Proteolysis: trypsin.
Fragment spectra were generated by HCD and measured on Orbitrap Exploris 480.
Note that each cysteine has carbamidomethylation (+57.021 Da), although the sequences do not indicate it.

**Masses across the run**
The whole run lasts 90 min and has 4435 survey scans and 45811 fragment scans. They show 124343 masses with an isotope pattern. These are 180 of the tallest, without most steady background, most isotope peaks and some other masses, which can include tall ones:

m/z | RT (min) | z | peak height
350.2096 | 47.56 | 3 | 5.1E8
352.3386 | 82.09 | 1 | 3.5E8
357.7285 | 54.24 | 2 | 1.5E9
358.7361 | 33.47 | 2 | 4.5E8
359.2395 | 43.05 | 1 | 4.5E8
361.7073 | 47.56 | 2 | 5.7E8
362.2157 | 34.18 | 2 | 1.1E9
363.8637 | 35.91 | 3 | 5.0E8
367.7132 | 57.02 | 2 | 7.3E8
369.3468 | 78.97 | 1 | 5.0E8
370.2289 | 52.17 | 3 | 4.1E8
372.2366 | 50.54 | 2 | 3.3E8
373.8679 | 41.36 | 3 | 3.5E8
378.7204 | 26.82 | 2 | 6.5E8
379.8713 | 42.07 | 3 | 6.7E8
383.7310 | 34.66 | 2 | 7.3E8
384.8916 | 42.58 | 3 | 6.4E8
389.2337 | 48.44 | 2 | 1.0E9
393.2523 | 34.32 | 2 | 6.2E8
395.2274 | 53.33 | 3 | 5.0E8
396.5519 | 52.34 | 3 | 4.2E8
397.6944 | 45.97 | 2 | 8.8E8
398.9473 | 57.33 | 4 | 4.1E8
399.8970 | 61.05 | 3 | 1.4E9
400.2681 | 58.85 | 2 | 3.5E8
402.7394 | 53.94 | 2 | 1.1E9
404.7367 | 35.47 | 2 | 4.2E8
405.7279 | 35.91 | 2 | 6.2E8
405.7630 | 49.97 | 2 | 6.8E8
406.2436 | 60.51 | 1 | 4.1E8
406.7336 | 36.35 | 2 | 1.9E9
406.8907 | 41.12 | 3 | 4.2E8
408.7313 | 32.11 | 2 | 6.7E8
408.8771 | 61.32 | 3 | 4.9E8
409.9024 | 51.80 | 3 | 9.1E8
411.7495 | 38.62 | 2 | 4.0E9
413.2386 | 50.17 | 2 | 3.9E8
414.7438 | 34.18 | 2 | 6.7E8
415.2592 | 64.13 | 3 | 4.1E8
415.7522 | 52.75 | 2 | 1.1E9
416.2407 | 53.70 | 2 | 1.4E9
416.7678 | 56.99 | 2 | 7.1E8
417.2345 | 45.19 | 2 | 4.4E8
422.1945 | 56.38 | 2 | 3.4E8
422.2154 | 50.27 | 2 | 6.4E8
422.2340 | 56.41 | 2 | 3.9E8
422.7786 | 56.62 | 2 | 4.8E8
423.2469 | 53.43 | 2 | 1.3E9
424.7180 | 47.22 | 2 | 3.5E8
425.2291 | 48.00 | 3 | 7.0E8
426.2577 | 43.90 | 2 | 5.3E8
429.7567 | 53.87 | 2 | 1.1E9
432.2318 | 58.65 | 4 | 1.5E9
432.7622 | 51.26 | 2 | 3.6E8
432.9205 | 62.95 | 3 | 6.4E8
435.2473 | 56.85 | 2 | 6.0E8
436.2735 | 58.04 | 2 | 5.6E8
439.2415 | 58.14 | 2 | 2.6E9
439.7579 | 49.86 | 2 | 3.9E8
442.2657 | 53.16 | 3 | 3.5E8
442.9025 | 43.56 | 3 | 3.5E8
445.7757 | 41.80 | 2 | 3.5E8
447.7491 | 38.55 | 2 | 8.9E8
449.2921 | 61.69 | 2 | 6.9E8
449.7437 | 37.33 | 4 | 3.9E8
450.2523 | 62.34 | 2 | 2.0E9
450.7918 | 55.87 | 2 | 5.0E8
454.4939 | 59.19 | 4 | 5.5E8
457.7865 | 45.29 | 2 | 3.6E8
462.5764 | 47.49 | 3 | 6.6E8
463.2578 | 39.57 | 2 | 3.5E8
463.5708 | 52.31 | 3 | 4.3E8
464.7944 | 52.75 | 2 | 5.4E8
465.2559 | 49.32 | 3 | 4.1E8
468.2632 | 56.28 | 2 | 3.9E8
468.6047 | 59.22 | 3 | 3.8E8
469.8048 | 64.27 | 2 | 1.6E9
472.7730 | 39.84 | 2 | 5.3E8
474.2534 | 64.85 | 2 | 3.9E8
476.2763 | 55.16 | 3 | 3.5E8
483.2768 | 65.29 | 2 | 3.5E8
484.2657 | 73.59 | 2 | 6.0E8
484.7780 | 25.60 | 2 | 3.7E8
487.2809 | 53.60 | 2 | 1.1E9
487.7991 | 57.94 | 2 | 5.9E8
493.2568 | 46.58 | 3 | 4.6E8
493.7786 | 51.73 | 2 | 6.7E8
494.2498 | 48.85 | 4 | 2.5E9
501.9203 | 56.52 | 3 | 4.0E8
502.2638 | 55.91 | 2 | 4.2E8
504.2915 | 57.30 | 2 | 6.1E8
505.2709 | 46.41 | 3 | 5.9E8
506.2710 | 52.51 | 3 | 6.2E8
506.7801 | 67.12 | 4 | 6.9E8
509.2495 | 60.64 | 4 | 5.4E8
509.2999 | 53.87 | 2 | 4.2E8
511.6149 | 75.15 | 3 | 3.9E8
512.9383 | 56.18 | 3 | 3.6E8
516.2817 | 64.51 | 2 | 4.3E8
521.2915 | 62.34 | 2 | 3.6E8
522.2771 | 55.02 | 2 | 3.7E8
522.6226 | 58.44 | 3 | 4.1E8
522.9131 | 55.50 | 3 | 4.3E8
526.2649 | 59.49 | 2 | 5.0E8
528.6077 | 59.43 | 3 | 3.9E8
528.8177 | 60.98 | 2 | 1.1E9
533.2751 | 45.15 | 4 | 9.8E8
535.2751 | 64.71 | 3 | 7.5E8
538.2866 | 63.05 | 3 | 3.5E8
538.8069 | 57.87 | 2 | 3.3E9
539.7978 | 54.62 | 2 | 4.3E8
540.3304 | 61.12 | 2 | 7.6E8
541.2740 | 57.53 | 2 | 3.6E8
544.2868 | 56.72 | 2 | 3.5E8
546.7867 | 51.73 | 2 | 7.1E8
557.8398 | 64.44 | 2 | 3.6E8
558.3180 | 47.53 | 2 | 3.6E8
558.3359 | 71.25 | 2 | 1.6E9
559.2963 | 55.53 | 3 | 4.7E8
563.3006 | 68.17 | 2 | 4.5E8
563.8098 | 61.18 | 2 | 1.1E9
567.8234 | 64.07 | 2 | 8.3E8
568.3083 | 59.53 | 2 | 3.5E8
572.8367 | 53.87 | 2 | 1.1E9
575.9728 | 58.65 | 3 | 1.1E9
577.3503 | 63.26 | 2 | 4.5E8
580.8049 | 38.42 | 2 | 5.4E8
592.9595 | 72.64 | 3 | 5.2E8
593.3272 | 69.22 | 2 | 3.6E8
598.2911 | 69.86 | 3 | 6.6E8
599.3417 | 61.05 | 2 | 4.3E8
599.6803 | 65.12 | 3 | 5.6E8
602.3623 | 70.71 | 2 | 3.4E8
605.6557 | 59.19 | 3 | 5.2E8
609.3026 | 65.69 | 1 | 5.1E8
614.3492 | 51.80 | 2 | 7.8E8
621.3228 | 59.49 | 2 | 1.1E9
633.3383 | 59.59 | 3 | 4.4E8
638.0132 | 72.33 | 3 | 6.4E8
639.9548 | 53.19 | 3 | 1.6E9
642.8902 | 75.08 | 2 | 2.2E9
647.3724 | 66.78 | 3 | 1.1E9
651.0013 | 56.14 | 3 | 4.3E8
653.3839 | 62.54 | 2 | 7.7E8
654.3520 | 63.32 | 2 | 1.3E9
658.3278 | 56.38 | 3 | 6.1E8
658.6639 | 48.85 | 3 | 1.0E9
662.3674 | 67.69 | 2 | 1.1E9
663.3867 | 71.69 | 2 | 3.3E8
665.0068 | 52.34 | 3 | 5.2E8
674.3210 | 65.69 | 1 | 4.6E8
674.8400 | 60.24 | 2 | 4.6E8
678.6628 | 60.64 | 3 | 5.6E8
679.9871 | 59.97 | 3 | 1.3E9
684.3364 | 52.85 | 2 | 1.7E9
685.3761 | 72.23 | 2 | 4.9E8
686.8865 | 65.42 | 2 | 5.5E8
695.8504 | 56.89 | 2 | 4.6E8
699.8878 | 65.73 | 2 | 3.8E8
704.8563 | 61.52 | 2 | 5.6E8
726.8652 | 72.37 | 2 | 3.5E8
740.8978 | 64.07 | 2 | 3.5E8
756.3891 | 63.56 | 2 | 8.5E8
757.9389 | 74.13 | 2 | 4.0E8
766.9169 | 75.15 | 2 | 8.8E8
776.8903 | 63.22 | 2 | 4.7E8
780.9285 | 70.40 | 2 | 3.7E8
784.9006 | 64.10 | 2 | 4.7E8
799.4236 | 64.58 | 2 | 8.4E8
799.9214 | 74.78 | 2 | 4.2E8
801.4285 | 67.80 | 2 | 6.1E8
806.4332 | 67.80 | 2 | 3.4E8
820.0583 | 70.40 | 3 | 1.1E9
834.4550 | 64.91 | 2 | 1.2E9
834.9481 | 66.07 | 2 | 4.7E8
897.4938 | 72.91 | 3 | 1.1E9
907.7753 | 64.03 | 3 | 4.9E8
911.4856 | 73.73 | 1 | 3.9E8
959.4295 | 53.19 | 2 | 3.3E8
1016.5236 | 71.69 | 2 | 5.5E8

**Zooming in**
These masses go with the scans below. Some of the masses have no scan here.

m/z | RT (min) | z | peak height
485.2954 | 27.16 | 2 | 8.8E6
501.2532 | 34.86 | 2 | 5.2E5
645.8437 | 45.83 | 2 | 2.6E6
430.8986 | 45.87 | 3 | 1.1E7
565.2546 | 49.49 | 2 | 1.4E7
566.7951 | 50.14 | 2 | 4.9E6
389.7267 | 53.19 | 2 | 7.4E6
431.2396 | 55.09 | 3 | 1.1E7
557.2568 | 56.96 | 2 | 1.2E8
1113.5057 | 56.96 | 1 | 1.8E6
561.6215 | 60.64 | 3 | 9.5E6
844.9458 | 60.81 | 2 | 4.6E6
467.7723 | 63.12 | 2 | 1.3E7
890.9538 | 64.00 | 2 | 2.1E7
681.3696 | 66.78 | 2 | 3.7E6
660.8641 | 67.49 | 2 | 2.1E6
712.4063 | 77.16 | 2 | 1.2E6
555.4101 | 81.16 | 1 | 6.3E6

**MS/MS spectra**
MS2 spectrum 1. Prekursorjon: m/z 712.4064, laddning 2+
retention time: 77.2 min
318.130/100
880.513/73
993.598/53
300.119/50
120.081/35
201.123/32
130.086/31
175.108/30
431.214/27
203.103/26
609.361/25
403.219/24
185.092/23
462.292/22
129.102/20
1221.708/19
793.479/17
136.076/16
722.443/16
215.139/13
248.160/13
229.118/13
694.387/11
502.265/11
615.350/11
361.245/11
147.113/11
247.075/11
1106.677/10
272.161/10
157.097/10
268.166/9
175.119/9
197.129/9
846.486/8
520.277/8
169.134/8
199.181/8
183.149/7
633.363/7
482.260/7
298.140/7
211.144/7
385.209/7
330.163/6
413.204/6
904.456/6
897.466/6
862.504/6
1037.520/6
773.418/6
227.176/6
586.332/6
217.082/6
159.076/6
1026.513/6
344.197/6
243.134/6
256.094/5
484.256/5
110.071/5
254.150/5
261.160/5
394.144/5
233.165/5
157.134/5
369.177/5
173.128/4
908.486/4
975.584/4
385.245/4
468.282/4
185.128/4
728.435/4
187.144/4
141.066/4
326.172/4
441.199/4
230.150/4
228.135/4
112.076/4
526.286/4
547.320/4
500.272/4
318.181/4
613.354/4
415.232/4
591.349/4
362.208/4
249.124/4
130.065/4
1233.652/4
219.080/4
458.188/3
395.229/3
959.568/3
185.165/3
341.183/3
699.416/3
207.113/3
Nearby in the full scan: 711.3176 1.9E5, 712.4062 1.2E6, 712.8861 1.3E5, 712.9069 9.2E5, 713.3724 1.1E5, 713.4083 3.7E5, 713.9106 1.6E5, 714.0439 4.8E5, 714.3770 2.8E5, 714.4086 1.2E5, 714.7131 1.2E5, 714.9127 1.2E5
Match: TTDIISAIFTLTK
Match confidence: 99%
Competing matches: -
Peaks accounted for:
147.113  y1 +K
248.160  y2 +T
361.245  y3 +L
462.292  y4 +T
609.361  y5 +F
722.443  y6 +I
793.479  y7 +A
880.513  y8 +S
993.598  y9 +I
1106.677  y10 +I
1221.708  y11 +D
203.103  b2 +TT
318.130  b3 +D
431.214  b4 +I
129.102  y1-H2O
130.086  y1-NH3
230.150  y2-H2O
591.349  y5-H2O
862.504  y8-H2O
975.584  y9-H2O
185.092  b2-H2O
300.119  b3-H2O
413.204  b4-H2O
526.286  b5-H2O
175.108  a2
403.219  a4
141.066  internal SA-H2O
157.134  internal AI-CO
159.076  internal SA
173.128  internal IS-CO
185.128  internal AI
187.144  internal TL-CO
197.129  internal TL-H2O
199.181  internal II-CO
201.123  internal IS
215.139  internal TL
217.082  internal TD
227.176  internal II
229.118  internal DI
233.165  internal IF-CO
249.124  internal FT
254.150  internal ISA-H2O
261.160  internal IF
272.161  internal ISA
330.163  internal TDI
344.197  internal IFT-H2O
362.208  internal IFT
385.245  internal IISA
120.081  imm F

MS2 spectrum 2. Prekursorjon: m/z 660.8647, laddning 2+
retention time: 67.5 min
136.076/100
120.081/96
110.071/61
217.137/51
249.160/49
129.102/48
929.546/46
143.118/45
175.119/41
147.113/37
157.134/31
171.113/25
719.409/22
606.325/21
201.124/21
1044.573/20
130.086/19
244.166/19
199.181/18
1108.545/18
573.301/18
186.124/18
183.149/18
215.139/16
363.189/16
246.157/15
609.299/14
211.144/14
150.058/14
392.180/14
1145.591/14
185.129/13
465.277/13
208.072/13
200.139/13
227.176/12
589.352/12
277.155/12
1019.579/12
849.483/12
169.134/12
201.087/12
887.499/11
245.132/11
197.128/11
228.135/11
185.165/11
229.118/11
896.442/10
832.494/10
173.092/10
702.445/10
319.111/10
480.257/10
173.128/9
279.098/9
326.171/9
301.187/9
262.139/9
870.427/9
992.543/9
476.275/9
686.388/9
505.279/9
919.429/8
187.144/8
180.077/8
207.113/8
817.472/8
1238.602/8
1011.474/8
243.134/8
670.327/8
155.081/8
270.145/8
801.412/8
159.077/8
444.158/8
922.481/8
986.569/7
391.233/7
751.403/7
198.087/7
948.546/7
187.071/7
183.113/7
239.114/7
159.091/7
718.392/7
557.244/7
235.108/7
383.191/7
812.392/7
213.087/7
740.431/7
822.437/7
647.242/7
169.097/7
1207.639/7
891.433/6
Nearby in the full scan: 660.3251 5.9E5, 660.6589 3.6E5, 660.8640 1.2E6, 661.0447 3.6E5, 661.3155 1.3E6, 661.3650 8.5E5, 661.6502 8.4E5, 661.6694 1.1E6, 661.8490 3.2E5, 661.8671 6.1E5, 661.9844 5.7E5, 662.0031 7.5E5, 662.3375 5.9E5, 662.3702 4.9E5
Match: IYDPLLTNFPK
Match confidence: 99%
Competing matches: -
Peaks accounted for:
147.113  y1 +K
244.166  y2 +P
391.233  y3 +F
505.279  y4 +N
606.325  y5 +T
719.409  y6 +L
832.494  y7 +L
929.546  y8 +P
465.277  y8++
1044.573  y9 +D
1207.639  y10 +Y
277.155  b2 +IY
392.180  b3 +D
129.102  y1-H2O
130.086  y1-NH3
249.160  a2
326.171  internal DPL
686.388  internal PLLTNF
120.081  imm F
136.076  imm Y
Probable co-eluting peptide: GILMGMHNLDSSIESFAR/3 at m/z 659.99, with b2 171.113, y1 175.119, y2 246.157, y4 480.257, y5 609.299, y8 896.442, y9 1011.474, y11 1238.602

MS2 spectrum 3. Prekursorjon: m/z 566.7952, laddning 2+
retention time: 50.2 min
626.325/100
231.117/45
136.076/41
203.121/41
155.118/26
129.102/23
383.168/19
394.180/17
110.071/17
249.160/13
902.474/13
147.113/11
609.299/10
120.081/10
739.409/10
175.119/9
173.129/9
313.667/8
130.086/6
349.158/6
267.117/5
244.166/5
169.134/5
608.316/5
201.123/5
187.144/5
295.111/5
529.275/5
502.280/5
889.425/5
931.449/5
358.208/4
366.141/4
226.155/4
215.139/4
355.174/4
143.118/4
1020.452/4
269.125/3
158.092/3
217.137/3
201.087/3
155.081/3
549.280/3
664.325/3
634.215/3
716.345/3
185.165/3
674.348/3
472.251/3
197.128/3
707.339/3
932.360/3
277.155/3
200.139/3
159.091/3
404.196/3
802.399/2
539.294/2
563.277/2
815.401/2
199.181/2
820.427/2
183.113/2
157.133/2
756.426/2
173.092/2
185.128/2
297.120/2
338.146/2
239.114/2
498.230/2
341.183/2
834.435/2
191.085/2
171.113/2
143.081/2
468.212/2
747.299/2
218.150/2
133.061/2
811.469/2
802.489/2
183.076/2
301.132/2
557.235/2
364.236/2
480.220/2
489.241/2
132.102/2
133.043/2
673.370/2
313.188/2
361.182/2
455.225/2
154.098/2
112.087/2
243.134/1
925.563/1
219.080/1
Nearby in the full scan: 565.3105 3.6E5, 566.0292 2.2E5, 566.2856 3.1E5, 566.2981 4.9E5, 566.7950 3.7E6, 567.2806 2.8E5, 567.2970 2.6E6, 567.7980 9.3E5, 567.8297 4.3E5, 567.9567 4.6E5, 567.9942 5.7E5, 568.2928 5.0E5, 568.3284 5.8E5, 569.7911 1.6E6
Match: VMYIPGNNPK
Match confidence: 99%
Competing matches: -
Peaks accounted for:
147.113  y1 +K
244.166  y2 +P
358.208  y3 +N
472.251  y4 +N
529.275  y5 +G
626.325  y6 +P
313.667  y6++
739.409  y7 +I
902.474  y8 +Y
231.117  b2 +VM
394.180  b3 +Y
889.425  b8
129.102  y1-H2O
130.086  y1-NH3
226.155  y2-H2O
341.183  y3-NH3
455.225  y4-NH3
609.299  y6-NH3
203.121  a2
155.081  internal PG
249.160  internal YI-CO
267.117  internal MY-CO
269.125  internal PGN
277.155  internal YI
295.111  internal MY
383.168  internal PGNN
480.220  internal PGNNP
136.076  imm Y

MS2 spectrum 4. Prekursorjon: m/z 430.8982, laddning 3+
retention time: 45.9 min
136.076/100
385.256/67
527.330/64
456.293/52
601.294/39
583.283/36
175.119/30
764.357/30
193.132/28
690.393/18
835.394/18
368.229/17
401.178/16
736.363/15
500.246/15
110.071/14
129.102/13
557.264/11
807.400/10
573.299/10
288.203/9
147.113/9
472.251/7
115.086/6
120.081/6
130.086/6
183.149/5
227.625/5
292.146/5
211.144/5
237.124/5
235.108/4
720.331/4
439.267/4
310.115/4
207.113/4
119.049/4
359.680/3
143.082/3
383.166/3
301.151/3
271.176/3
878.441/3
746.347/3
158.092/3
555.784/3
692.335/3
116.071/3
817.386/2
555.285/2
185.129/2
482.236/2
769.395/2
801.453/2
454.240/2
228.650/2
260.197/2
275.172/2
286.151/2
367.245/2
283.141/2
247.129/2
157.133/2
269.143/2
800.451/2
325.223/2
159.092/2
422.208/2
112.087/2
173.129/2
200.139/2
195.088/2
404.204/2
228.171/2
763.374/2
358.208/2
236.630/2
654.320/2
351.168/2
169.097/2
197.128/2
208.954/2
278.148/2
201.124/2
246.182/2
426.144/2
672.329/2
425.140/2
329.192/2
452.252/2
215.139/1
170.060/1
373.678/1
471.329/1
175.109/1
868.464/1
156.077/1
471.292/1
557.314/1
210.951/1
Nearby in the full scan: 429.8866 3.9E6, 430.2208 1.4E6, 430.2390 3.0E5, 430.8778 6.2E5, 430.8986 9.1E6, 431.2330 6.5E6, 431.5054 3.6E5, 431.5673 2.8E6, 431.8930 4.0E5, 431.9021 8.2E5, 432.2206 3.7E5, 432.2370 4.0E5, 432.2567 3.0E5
Match: ERDVTYAAPLR
Match confidence: 99%
Competing matches: -
Peaks accounted for:
175.119  y1 +R
288.203  y2 +L
385.256  y3 +P
193.132  y3++
456.293  y4 +A
228.650  y4++
527.330  y5 +A
690.393  y6 +Y
286.151  b2 +ER
401.178  b3 +D
500.246  b4 +V
601.294  b5 +T
301.151  b5++
764.357  b6 +Y
835.394  b7 +A
158.092  y1-NH3
271.176  y2-NH3
367.245  y3-H2O
368.229  y3-NH3
439.267  y4-NH3
383.166  b3-H2O
482.236  b4-H2O
583.283  b5-H2O
292.146  b5-H2O++
746.347  b6-H2O
373.678  b6-H2O++
817.386  b7-H2O
472.251  a4
573.299  a5
736.363  a6
807.400  a7
115.086  internal AA-CO
143.082  internal AA
169.097  internal AP
173.129  internal VT-CO
183.149  internal PL-CO
201.124  internal VT
207.113  internal YA-CO
211.144  internal PL
235.108  internal YA
112.087  imm R-NH3
136.076  imm Y

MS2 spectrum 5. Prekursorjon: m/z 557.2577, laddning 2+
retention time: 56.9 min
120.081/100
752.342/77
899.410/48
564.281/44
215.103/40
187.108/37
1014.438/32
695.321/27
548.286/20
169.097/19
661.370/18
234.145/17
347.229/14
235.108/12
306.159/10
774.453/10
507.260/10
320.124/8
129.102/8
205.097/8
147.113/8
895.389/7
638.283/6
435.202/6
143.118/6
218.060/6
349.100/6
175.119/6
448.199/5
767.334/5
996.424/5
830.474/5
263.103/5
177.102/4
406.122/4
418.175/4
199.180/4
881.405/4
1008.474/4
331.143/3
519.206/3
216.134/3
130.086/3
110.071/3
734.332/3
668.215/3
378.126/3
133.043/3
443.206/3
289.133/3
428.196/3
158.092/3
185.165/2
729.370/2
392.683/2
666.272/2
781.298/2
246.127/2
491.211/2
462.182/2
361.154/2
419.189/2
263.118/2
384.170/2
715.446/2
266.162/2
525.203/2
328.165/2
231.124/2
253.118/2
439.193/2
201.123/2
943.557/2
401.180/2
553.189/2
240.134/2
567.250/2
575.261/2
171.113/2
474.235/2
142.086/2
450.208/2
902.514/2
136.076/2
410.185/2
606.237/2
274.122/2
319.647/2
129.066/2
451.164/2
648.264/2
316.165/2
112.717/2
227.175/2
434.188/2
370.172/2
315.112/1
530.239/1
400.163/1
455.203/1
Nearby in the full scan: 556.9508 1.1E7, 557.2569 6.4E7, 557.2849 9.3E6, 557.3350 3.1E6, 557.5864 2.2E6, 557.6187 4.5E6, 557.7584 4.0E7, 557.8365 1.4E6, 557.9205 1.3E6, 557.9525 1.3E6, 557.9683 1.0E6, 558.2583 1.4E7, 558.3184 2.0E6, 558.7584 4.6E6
Match: VDFGMGCLSK
Match confidence: 99%
Competing matches: -
Peaks accounted for:
147.113  y1 +K
234.145  y2 +S
347.229  y3 +L
507.260  y4 +C
564.281  y5 +G
695.321  y6 +M
752.342  y7 +G
899.410  y8 +F
450.208  y8++
1014.438  y9 +D
215.103  b2 +VD
419.189  b4 +FG
129.102  y1-H2O
130.086  y1-NH3
216.134  y2-H2O
734.332  y7-H2O
881.405  y8-H2O
996.424  y9-H2O
401.180  b4-H2O
187.108  a2
177.102  internal FG-CO
201.123  internal LS
205.097  internal FG
218.060  internal GC
235.108  internal DF-CO
246.127  internal CL-CO
263.103  internal DF
274.122  internal CL
320.124  internal DFG
331.143  internal GCL
349.100  internal MGC
361.154  internal CLS
406.122  internal GMGC
418.175  internal GCLS
451.164  internal DFGM
462.182  internal MGCL
120.081  imm F
133.043  imm C(cam)
Probable co-eluting peptide: KHGEDAEQLILEMR/3 at m/z 556.95, with y1 175.119, b2 266.162, y2 306.159, y3 435.202, y4 548.286, b5 567.250, y5 661.370, b7 767.334, y6 774.453, b8 895.389, y7 902.514, b9 1008.474

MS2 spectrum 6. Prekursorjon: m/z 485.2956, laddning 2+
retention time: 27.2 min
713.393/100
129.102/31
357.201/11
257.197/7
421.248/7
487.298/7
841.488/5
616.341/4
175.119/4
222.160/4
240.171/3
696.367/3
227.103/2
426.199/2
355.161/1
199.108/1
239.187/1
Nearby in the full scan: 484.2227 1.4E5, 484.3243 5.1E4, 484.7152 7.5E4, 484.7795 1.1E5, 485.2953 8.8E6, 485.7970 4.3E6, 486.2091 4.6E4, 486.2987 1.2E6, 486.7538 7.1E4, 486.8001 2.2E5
Match: KKPEQALR
Match confidence: 99%
Competing matches: -
Peaks accounted for:
175.119  y1 +R
487.298  y4 +QAL
616.341  y5 +E
713.393  y6 +P
357.201  y6++
841.488  y7 +K
421.248  y7++
257.197  b2 +KK
696.367  y6-NH3
239.187  b2-H2O
240.171  b2-NH3
199.108  internal PE-CO
227.103  internal PE
355.161  internal PEQ
426.199  internal PEQA

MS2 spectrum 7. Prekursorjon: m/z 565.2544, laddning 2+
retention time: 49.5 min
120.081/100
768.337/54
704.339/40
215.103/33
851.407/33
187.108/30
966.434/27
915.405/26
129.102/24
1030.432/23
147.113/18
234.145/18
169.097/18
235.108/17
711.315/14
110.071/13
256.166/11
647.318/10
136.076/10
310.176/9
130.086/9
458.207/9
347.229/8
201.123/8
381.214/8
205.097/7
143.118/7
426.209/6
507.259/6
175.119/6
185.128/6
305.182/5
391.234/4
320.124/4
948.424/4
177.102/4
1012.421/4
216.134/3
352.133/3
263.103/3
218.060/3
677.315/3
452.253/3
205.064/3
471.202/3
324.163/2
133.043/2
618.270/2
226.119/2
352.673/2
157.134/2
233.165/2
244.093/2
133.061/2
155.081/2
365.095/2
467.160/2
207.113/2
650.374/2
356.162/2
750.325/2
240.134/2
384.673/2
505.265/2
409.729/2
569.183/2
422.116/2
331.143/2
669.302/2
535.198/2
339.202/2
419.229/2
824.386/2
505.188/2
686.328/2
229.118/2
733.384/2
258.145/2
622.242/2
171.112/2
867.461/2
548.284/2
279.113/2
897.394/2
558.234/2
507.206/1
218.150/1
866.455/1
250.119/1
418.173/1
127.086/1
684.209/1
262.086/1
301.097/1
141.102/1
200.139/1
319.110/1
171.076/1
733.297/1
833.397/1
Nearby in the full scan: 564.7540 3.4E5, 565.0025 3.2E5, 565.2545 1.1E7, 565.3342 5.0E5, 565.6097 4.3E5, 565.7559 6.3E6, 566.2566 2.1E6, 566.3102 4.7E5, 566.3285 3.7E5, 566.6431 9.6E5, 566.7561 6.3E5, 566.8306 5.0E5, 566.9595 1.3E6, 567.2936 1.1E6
Relative to scan 5, this peptide measures about 15.99 Da heavier. Recurring here: scan 5's b2, y1, y2, y3 and y4. Moved by the same mass, divided by the ion's charge: scan 5's y6 to 711.315, y7 to 768.337, y8 to 915.405, y8++ to 458.207, y9 to 1030.432.
Match: VDFGM(+15.99)GCLSK
Match confidence: 99%
Competing matches: -
Peaks accounted for:
147.113  y1 +K
234.145  y2 +S
347.229  y3 +L
507.259  y4 +C
711.315  y6 +M(+15.99)G
356.162  y6++
768.337  y7 +G
384.673  y7++
915.405  y8 +F
458.207  y8++
1030.432  y9 +D
215.103  b2 +VD
129.102  y1-H2O
130.086  y1-NH3
216.134  y2-H2O
647.318  y6-CH4SO
324.163  y6-CH4SO++
704.339  y7-CH4SO
750.325  y7-H2O
352.673  y7-CH4SO++
851.407  y8-CH4SO
897.394  y8-H2O
426.209  y8-CH4SO++
966.434  y9-CH4SO
1012.421  y9-H2O
507.206  y9-NH3++
187.108  a2
177.102  internal FG-CO
201.123  internal LS
205.064  internal GM(+15.99)
205.097  internal FG
218.060  internal GC
235.108  internal DF-CO
262.086  internal GM(+15.99)G
263.103  internal DF
320.124  internal DFG
331.143  internal GCL
352.133  internal FGM(+15.99)
365.095  internal M(+15.99)GC
418.173  internal GCLS
422.116  internal GM(+15.99)GC
467.160  internal DFGM(+15.99)
120.081  imm F
133.043  imm C(cam)

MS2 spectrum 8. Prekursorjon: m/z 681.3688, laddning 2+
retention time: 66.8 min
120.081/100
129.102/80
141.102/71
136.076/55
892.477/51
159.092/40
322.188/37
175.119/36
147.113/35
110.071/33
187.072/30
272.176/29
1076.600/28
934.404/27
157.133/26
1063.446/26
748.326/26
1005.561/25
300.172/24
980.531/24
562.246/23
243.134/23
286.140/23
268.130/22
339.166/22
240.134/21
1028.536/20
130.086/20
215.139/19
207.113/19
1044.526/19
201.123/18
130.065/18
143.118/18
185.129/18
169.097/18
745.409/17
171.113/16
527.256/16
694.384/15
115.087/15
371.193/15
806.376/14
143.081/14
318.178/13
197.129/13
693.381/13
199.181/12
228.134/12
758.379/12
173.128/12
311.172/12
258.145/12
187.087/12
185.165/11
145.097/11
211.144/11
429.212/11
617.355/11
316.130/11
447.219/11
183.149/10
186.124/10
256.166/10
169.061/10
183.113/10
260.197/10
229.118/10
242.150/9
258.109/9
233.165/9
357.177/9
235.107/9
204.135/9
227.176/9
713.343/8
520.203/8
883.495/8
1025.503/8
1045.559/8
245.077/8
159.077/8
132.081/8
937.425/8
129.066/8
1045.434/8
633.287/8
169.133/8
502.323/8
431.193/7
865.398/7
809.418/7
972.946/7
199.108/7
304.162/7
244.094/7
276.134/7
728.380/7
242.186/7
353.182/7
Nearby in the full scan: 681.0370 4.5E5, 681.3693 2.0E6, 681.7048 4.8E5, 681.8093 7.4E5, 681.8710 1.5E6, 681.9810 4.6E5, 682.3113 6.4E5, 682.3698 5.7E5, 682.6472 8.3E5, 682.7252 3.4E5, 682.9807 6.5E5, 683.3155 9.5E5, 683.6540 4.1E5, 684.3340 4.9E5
Match: EGVALFQDEILK
Match confidence: 99%
Competing matches: -
Peaks accounted for:
147.113  y1 +K
260.197  y2 +L
502.323  y4 +EI
617.355  y5 +D
745.409  y6 +Q
892.477  y7 +F
1005.561  y8 +L
1076.600  y9 +A
187.072  b2 +EG
286.140  b3 +V
357.177  b4 +A
129.102  y1-H2O
130.086  y1-NH3
242.186  y2-H2O
728.380  y6-NH3
169.061  b2-H2O
268.130  b3-H2O
339.166  b4-H2O
159.077  a2
258.145  a3
228.134  internal GVA
520.203  internal FQDE
120.081  imm F
Probable co-eluting peptide: IWEWWDENGK/2 at m/z 681.81, with y2 204.135, b2 300.172, y3 318.178, b3 429.212, y4 447.219, y5 562.246, y6 748.326, y7 934.404, y8 1063.446

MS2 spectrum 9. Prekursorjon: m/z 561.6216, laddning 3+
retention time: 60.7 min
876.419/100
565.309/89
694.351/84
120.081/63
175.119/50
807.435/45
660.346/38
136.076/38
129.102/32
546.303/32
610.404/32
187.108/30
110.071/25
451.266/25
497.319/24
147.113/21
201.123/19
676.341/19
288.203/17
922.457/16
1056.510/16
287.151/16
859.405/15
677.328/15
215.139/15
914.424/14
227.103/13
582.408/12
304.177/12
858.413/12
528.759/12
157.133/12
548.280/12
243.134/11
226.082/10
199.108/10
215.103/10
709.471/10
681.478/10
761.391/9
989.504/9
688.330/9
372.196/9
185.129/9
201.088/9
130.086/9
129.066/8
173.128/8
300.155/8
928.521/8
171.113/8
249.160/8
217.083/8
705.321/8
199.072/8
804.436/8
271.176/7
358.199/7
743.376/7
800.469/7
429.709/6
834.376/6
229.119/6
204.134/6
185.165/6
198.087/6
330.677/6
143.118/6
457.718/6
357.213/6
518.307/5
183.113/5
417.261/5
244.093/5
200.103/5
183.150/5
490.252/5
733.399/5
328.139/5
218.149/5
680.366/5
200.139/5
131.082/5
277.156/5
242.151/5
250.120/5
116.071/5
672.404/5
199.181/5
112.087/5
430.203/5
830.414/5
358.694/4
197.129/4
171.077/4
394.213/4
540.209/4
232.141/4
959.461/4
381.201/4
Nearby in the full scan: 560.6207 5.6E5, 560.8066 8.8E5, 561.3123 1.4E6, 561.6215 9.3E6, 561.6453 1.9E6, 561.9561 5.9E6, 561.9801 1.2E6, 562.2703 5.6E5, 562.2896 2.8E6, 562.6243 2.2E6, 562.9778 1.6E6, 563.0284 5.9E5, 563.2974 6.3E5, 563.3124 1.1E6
Match: FRIENTDLENYIR
Match confidence: 99%
Competing matches: -
Peaks accounted for:
175.119  y1 +R
288.203  y2 +I
451.266  y3 +Y
565.309  y4 +N
694.351  y5 +E
807.435  y6 +L
922.457  y7 +D
304.177  b2 +FR
417.261  b3 +I
546.303  b4 +E
660.346  b5 +N
330.677  b5++
761.391  b6 +T
381.201  b6++
876.419  b7 +D
989.504  b8 +L
271.176  y2-NH3
548.280  y4-NH3
676.341  y5-H2O
677.328  y5-NH3
287.151  b2-NH3
743.376  b6-H2O
372.196  b6-H2O++
858.413  b7-H2O
429.709  b7-H2O++
430.203  b7-NH3++
518.307  a4
733.399  a6
199.072  internal TD-H2O
201.123  internal DL-CO
215.139  internal IE-CO
217.083  internal TD
226.082  internal EN-H2O
229.119  internal DL
243.134  internal IE
244.093  internal EN
249.160  internal YI-CO
277.156  internal YI
112.087  imm R-NH3
120.081  imm F
136.076  imm Y

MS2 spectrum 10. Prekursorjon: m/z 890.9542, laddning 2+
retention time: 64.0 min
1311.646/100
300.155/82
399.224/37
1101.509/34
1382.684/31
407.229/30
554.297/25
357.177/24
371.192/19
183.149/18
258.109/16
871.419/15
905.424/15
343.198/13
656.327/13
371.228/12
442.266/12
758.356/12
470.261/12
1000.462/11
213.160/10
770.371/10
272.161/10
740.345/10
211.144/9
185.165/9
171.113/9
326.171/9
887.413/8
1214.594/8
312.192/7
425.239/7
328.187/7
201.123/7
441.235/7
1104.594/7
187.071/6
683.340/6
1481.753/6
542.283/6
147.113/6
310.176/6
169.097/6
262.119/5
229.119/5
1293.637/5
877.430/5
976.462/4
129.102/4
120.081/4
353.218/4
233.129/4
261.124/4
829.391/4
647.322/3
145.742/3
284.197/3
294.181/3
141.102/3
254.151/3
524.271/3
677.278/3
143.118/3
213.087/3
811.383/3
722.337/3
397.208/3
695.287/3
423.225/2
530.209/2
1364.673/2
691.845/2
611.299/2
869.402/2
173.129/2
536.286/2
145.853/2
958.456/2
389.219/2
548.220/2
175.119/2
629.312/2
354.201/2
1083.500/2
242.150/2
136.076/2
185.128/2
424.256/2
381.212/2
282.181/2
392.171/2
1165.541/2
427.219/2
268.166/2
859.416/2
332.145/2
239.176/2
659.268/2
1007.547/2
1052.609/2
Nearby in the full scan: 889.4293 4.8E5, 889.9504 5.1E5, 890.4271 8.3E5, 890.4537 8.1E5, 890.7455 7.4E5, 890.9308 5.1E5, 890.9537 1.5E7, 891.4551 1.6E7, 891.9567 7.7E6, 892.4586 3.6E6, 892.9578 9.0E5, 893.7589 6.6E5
Match: ADIVAPITETSEFPYK
Match confidence: 99%
Competing matches: -
Peaks accounted for:
147.113  y1 +K
310.176  y2 +Y
407.229  y3 +P
554.297  y4 +F
683.340  y5 +E
770.371  y6 +S
871.419  y7 +T
1000.462  y8 +E
1101.509  y9 +T
1214.594  y10 +I
1311.646  y11 +P
656.327  y11++
1382.684  y12 +A
691.845  y12++
1481.753  y13 +V
187.071  b2 +AD
300.155  b3 +I
399.224  b4 +V
470.261  b5 +A
129.102  y1-H2O
389.219  y3-H2O
536.286  y4-H2O
1083.500  y9-H2O
1293.637  y11-H2O
647.322  y11-H2O++
1364.673  y12-H2O
381.212  b4-H2O
272.161  a3
371.228  a4
442.266  a5
141.102  internal AP-CO
143.118  internal VA-CO
169.097  internal AP
171.113  internal VA
183.149  internal PI-CO
185.165  internal IV-CO
201.123  internal DI-CO
211.144  internal PI
213.160  internal IV
229.119  internal DI
233.129  internal PY-CO
261.124  internal PY
268.166  internal VAP
282.181  internal API
284.197  internal IVA
294.181  internal PIT-H2O
312.192  internal PIT
328.187  internal DIV
332.145  internal TET
441.235  internal PITE
542.283  internal PITET
629.312  internal PITETS
120.081  imm F
136.076  imm Y

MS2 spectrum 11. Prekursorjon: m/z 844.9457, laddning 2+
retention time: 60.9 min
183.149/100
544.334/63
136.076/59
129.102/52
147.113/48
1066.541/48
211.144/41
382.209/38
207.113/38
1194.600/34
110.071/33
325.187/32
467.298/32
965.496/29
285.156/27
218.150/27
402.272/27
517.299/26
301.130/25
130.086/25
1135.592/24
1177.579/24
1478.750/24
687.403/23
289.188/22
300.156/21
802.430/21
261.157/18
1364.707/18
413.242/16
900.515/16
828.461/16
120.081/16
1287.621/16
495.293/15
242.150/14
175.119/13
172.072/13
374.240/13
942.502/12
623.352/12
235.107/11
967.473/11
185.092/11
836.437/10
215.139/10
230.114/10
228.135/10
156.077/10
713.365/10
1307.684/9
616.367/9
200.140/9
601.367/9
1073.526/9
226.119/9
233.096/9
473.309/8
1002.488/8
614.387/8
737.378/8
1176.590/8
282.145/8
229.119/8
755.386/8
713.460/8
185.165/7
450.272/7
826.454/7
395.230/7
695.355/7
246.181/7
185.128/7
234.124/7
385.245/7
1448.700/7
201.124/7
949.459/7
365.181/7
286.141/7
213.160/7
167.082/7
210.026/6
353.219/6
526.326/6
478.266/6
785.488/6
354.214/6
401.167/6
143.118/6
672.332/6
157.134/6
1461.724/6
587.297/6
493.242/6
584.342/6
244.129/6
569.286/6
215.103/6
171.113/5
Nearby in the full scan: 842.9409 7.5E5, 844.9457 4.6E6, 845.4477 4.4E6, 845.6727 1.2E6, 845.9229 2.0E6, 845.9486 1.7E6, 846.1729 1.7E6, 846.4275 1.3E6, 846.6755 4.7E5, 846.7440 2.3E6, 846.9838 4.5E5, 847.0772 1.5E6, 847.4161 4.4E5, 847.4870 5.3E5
Match: PINGLQTYDAVDLAAK
Match confidence: 99%
Competing matches: -
Peaks accounted for:
147.113  y1 +K
218.150  y2 +A
289.188  y3 +A
402.272  y4 +L
517.299  y5 +D
616.367  y6 +V
687.403  y7 +A
802.430  y8 +D
965.496  y9 +Y
1066.541  y10 +T
1194.600  y11 +Q
1307.684  y12 +L
1364.707  y13 +G
1478.750  y14 +N
211.144  b2 +PI
325.187  b3 +N
382.209  b4 +G
495.293  b5 +L
623.352  b6 +Q
1002.488  b9 +TYD
1073.526  b10 +A
1287.621  b12 +VD
129.102  y1-H2O
130.086  y1-NH3
200.140  y2-H2O
201.124  y2-NH3
385.245  y4-NH3
1176.590  y11-H2O
1177.579  y11-NH3
1461.724  y14-NH3
365.181  b4-NH3
478.266  b5-NH3
183.149  a2
354.214  a4
467.298  a5
836.437  precursor-NH3++
143.118  internal GL-CO
157.134  internal LA-CO
171.113  internal GL
172.072  internal NG
185.128  internal LA
215.103  internal VD
228.135  internal IN
229.119  internal DL
230.114  internal QT
242.150  internal LQ
285.156  internal ING
286.141  internal DAV
300.156  internal DLA
401.167  internal DAVD
136.076  imm Y

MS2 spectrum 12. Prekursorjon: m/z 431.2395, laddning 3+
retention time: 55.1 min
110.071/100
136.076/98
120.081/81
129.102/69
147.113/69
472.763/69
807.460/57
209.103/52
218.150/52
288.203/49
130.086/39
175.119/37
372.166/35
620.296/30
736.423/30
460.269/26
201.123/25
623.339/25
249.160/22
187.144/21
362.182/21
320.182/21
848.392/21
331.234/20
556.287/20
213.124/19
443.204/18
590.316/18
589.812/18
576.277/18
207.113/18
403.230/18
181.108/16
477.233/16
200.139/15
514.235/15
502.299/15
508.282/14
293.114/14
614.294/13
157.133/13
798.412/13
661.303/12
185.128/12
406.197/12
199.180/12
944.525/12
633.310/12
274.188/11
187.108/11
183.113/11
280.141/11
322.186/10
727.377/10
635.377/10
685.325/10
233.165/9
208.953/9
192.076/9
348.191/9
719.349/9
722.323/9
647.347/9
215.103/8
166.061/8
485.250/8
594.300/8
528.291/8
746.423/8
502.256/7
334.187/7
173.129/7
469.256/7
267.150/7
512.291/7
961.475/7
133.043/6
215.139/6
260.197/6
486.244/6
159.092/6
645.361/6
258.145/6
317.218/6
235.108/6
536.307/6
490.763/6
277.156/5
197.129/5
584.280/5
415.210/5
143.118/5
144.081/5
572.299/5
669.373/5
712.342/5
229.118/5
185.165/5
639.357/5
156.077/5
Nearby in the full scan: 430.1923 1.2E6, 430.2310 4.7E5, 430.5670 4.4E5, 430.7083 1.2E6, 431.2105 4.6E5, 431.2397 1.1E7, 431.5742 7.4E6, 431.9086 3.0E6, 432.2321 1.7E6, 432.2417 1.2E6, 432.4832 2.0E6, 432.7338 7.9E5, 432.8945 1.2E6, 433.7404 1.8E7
Match: IYAHALYELAK
Match confidence: 99%
Competing matches: -
Peaks accounted for:
147.113  y1 +K
218.150  y2 +A
331.234  y3 +L
623.339  y5 +YE
736.423  y6 +L
807.460  y7 +A
944.525  y8 +H
472.763  y8++
508.282  y9++ +A
589.812  y10++ +Y
277.156  b2 +IY
348.191  b3 +A
485.250  b4 +H
556.287  b5 +A
669.373  b6 +L
961.475  b8 +YE
129.102  y1-H2O
130.086  y1-NH3
200.139  y2-H2O
201.123  y2-NH3
249.160  a2
528.291  a5
157.133  internal AL-CO
181.108  internal AH-CO
185.128  internal AL
207.113  internal YA-CO
209.103  internal AH
235.108  internal YA
280.141  internal AHA
293.114  internal YE
322.186  internal HAL
372.166  internal YAH
406.197  internal LYE
443.204  internal YAHA
477.233  internal ALYE
110.071  imm H
136.076  imm Y
590.316  y10++ isotope

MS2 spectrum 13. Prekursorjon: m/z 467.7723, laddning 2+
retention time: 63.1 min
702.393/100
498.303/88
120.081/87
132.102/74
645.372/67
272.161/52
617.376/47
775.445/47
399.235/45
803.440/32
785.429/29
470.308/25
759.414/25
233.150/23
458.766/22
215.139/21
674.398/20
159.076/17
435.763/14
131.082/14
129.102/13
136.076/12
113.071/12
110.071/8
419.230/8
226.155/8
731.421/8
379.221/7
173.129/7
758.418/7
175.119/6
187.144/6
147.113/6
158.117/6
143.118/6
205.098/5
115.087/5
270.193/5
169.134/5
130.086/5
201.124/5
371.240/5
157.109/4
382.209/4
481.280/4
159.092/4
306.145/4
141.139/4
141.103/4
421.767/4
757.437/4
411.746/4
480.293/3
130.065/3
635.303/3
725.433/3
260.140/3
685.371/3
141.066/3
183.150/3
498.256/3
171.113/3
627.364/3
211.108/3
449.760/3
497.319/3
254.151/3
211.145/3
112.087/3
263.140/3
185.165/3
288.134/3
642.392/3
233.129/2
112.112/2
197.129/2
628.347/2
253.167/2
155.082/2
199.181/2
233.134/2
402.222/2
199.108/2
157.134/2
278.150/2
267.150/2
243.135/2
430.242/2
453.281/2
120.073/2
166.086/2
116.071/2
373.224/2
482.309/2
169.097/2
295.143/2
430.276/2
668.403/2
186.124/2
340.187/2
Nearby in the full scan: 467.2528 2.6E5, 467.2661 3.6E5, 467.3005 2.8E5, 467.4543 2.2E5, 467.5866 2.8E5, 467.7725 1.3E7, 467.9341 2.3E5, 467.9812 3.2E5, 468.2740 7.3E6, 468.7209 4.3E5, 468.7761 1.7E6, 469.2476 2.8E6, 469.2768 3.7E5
Match: RLEVFGTL
Match confidence: 99%
Competing matches: -
Peaks accounted for:
132.102  y1 +L
233.150  y2 +T
270.193  b2 +RL
399.235  b3 +E
498.303  b4 +V
645.372  b5 +F
702.393  b6 +G
803.440  b7 +T
402.222  b7++
215.139  y2-H2O
272.161  y3-H2O
419.230  y4-H2O
253.167  b2-NH3
382.209  b3-NH3
480.293  b4-H2O
481.280  b4-NH3
627.364  b5-H2O
628.347  b5-NH3
685.371  b6-NH3
785.429  b7-H2O
371.240  a3
470.308  a4
617.376  a5
674.398  a6
775.445  a7
458.766  precursor-H2O++
131.082  internal GT-CO
141.066  internal GT-H2O
159.076  internal GT
205.098  internal FG
243.135  internal LE
288.134  internal FGT-H2O
306.145  internal FGT
112.087  imm R-NH3
120.081  imm F

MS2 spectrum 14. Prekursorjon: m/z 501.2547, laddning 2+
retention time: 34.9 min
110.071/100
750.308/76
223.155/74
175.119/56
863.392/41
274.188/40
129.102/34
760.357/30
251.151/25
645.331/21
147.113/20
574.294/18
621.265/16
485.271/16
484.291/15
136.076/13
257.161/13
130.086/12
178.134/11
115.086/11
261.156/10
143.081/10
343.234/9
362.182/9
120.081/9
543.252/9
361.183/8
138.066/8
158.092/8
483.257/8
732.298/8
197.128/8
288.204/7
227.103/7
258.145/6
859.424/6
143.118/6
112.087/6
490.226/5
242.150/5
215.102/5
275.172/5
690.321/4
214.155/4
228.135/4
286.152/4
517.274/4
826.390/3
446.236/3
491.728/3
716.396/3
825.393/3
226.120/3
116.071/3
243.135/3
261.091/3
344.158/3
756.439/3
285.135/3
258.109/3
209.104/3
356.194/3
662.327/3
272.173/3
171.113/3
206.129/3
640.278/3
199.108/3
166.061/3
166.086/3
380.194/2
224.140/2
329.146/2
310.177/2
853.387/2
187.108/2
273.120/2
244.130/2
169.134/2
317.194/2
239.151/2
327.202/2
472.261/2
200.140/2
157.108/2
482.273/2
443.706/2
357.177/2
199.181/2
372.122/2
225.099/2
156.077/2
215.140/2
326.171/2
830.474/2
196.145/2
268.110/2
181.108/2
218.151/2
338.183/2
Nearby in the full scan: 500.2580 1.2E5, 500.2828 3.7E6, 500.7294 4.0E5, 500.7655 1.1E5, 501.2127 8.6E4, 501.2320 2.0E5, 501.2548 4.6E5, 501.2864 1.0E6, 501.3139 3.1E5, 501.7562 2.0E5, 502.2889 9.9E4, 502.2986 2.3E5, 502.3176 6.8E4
Match: AAVDAGAEAAR
Match confidence: 99%
Competing matches: -
Peaks accounted for:
175.119  y1 +R
317.194  y3 +AA
446.236  y4 +E
517.274  y5 +A
574.294  y6 +G
645.331  y7 +A
760.357  y8 +D
859.424  y9 +V
143.081  b2 +AA
242.150  b3 +V
357.177  b4 +D
157.108  y1-H2O
158.092  y1-NH3
224.140  b3-H2O
115.086  a2
214.155  a3
112.087  imm R-NH3
Probable co-eluting peptide: HIEMEADR/2 at m/z 500.73, with b2 251.151, y3 361.183, b3 380.194, y4 490.226, y5 621.265, b5 640.278, y6 750.308, y7 863.392

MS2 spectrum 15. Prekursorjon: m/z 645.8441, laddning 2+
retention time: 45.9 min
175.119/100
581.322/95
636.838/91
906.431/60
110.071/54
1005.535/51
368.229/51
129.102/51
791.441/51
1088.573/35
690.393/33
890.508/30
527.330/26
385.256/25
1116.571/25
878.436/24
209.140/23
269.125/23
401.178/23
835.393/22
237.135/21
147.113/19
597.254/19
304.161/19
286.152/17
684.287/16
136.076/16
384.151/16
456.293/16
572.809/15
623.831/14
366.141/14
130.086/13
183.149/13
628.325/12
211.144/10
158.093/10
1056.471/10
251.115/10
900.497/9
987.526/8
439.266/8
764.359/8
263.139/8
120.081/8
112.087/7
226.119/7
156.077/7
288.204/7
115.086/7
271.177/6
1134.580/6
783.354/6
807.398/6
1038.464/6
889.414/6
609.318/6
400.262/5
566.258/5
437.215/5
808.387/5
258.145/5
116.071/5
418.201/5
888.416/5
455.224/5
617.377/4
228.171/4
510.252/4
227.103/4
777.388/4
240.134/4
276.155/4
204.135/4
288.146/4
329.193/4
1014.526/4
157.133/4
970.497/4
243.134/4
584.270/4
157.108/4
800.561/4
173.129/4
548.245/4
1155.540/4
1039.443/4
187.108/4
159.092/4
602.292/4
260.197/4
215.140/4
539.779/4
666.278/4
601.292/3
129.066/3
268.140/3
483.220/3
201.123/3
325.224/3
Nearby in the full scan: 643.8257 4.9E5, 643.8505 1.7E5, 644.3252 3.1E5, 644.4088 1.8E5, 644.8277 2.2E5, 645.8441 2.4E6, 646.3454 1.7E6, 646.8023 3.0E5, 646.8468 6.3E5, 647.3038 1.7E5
The same neutral mass as scan 4, at another charge and at about the same time. The peaks in common include scan 4's b6, b7, y1, y2, y3, y4, y5 and y6.
Match: ERDVTYAAPLR
Match confidence: 99%
Competing matches: -
Peaks accounted for:
175.119  y1 +R
288.204  y2 +L
385.256  y3 +P
456.293  y4 +A
527.330  y5 +A
690.393  y6 +Y
791.441  y7 +T
890.508  y8 +V
1005.535  y9 +D
581.322  y10++ +R
286.152  b2 +ER
401.178  b3 +D
601.292  b5 +VT
764.359  b6 +Y
835.393  b7 +A
418.201  b7++
906.431  b8 +A
1116.571  b10 +PL
157.108  y1-H2O
158.093  y1-NH3
271.177  y2-NH3
368.229  y3-NH3
439.266  y4-NH3
987.526  y9-H2O
572.809  y10-NH3++
268.140  b2-H2O
269.125  b2-NH3
384.151  b3-NH3
483.220  b4-NH3
584.270  b5-NH3
888.416  b8-H2O
807.398  a7
878.436  a8
1088.573  a10
636.838  precursor-H2O++
173.129  internal VT-CO
183.149  internal PL-CO
201.123  internal VT
211.144  internal PL
240.134  internal AAP
112.087  imm R-NH3
136.076  imm Y

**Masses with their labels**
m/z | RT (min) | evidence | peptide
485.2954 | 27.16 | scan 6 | KKPEQALR
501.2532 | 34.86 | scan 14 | AAVDAGAEAAR
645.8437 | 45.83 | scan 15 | ERDVTYAAPLR
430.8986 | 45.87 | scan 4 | ERDVTYAAPLR
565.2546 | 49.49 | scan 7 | VDFGM(+15.99)GCLSK
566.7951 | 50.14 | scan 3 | VMYIPGNNPK
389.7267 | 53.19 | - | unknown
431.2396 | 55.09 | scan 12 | IYAHALYELAK
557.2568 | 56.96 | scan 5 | VDFGMGCLSK
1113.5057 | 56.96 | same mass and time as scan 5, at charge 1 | VDFGMGCLSK
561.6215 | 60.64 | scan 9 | FRIENTDLENYIR
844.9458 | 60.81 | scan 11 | PINGLQTYDAVDLAAK
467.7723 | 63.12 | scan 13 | RLEVFGTL
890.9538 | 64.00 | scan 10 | ADIVAPITETSEFPYK
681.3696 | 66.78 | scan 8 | EGVALFQDEILK
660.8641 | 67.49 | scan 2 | IYDPLLTNFPK
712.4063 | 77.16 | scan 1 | TTDIISAIFTLTK
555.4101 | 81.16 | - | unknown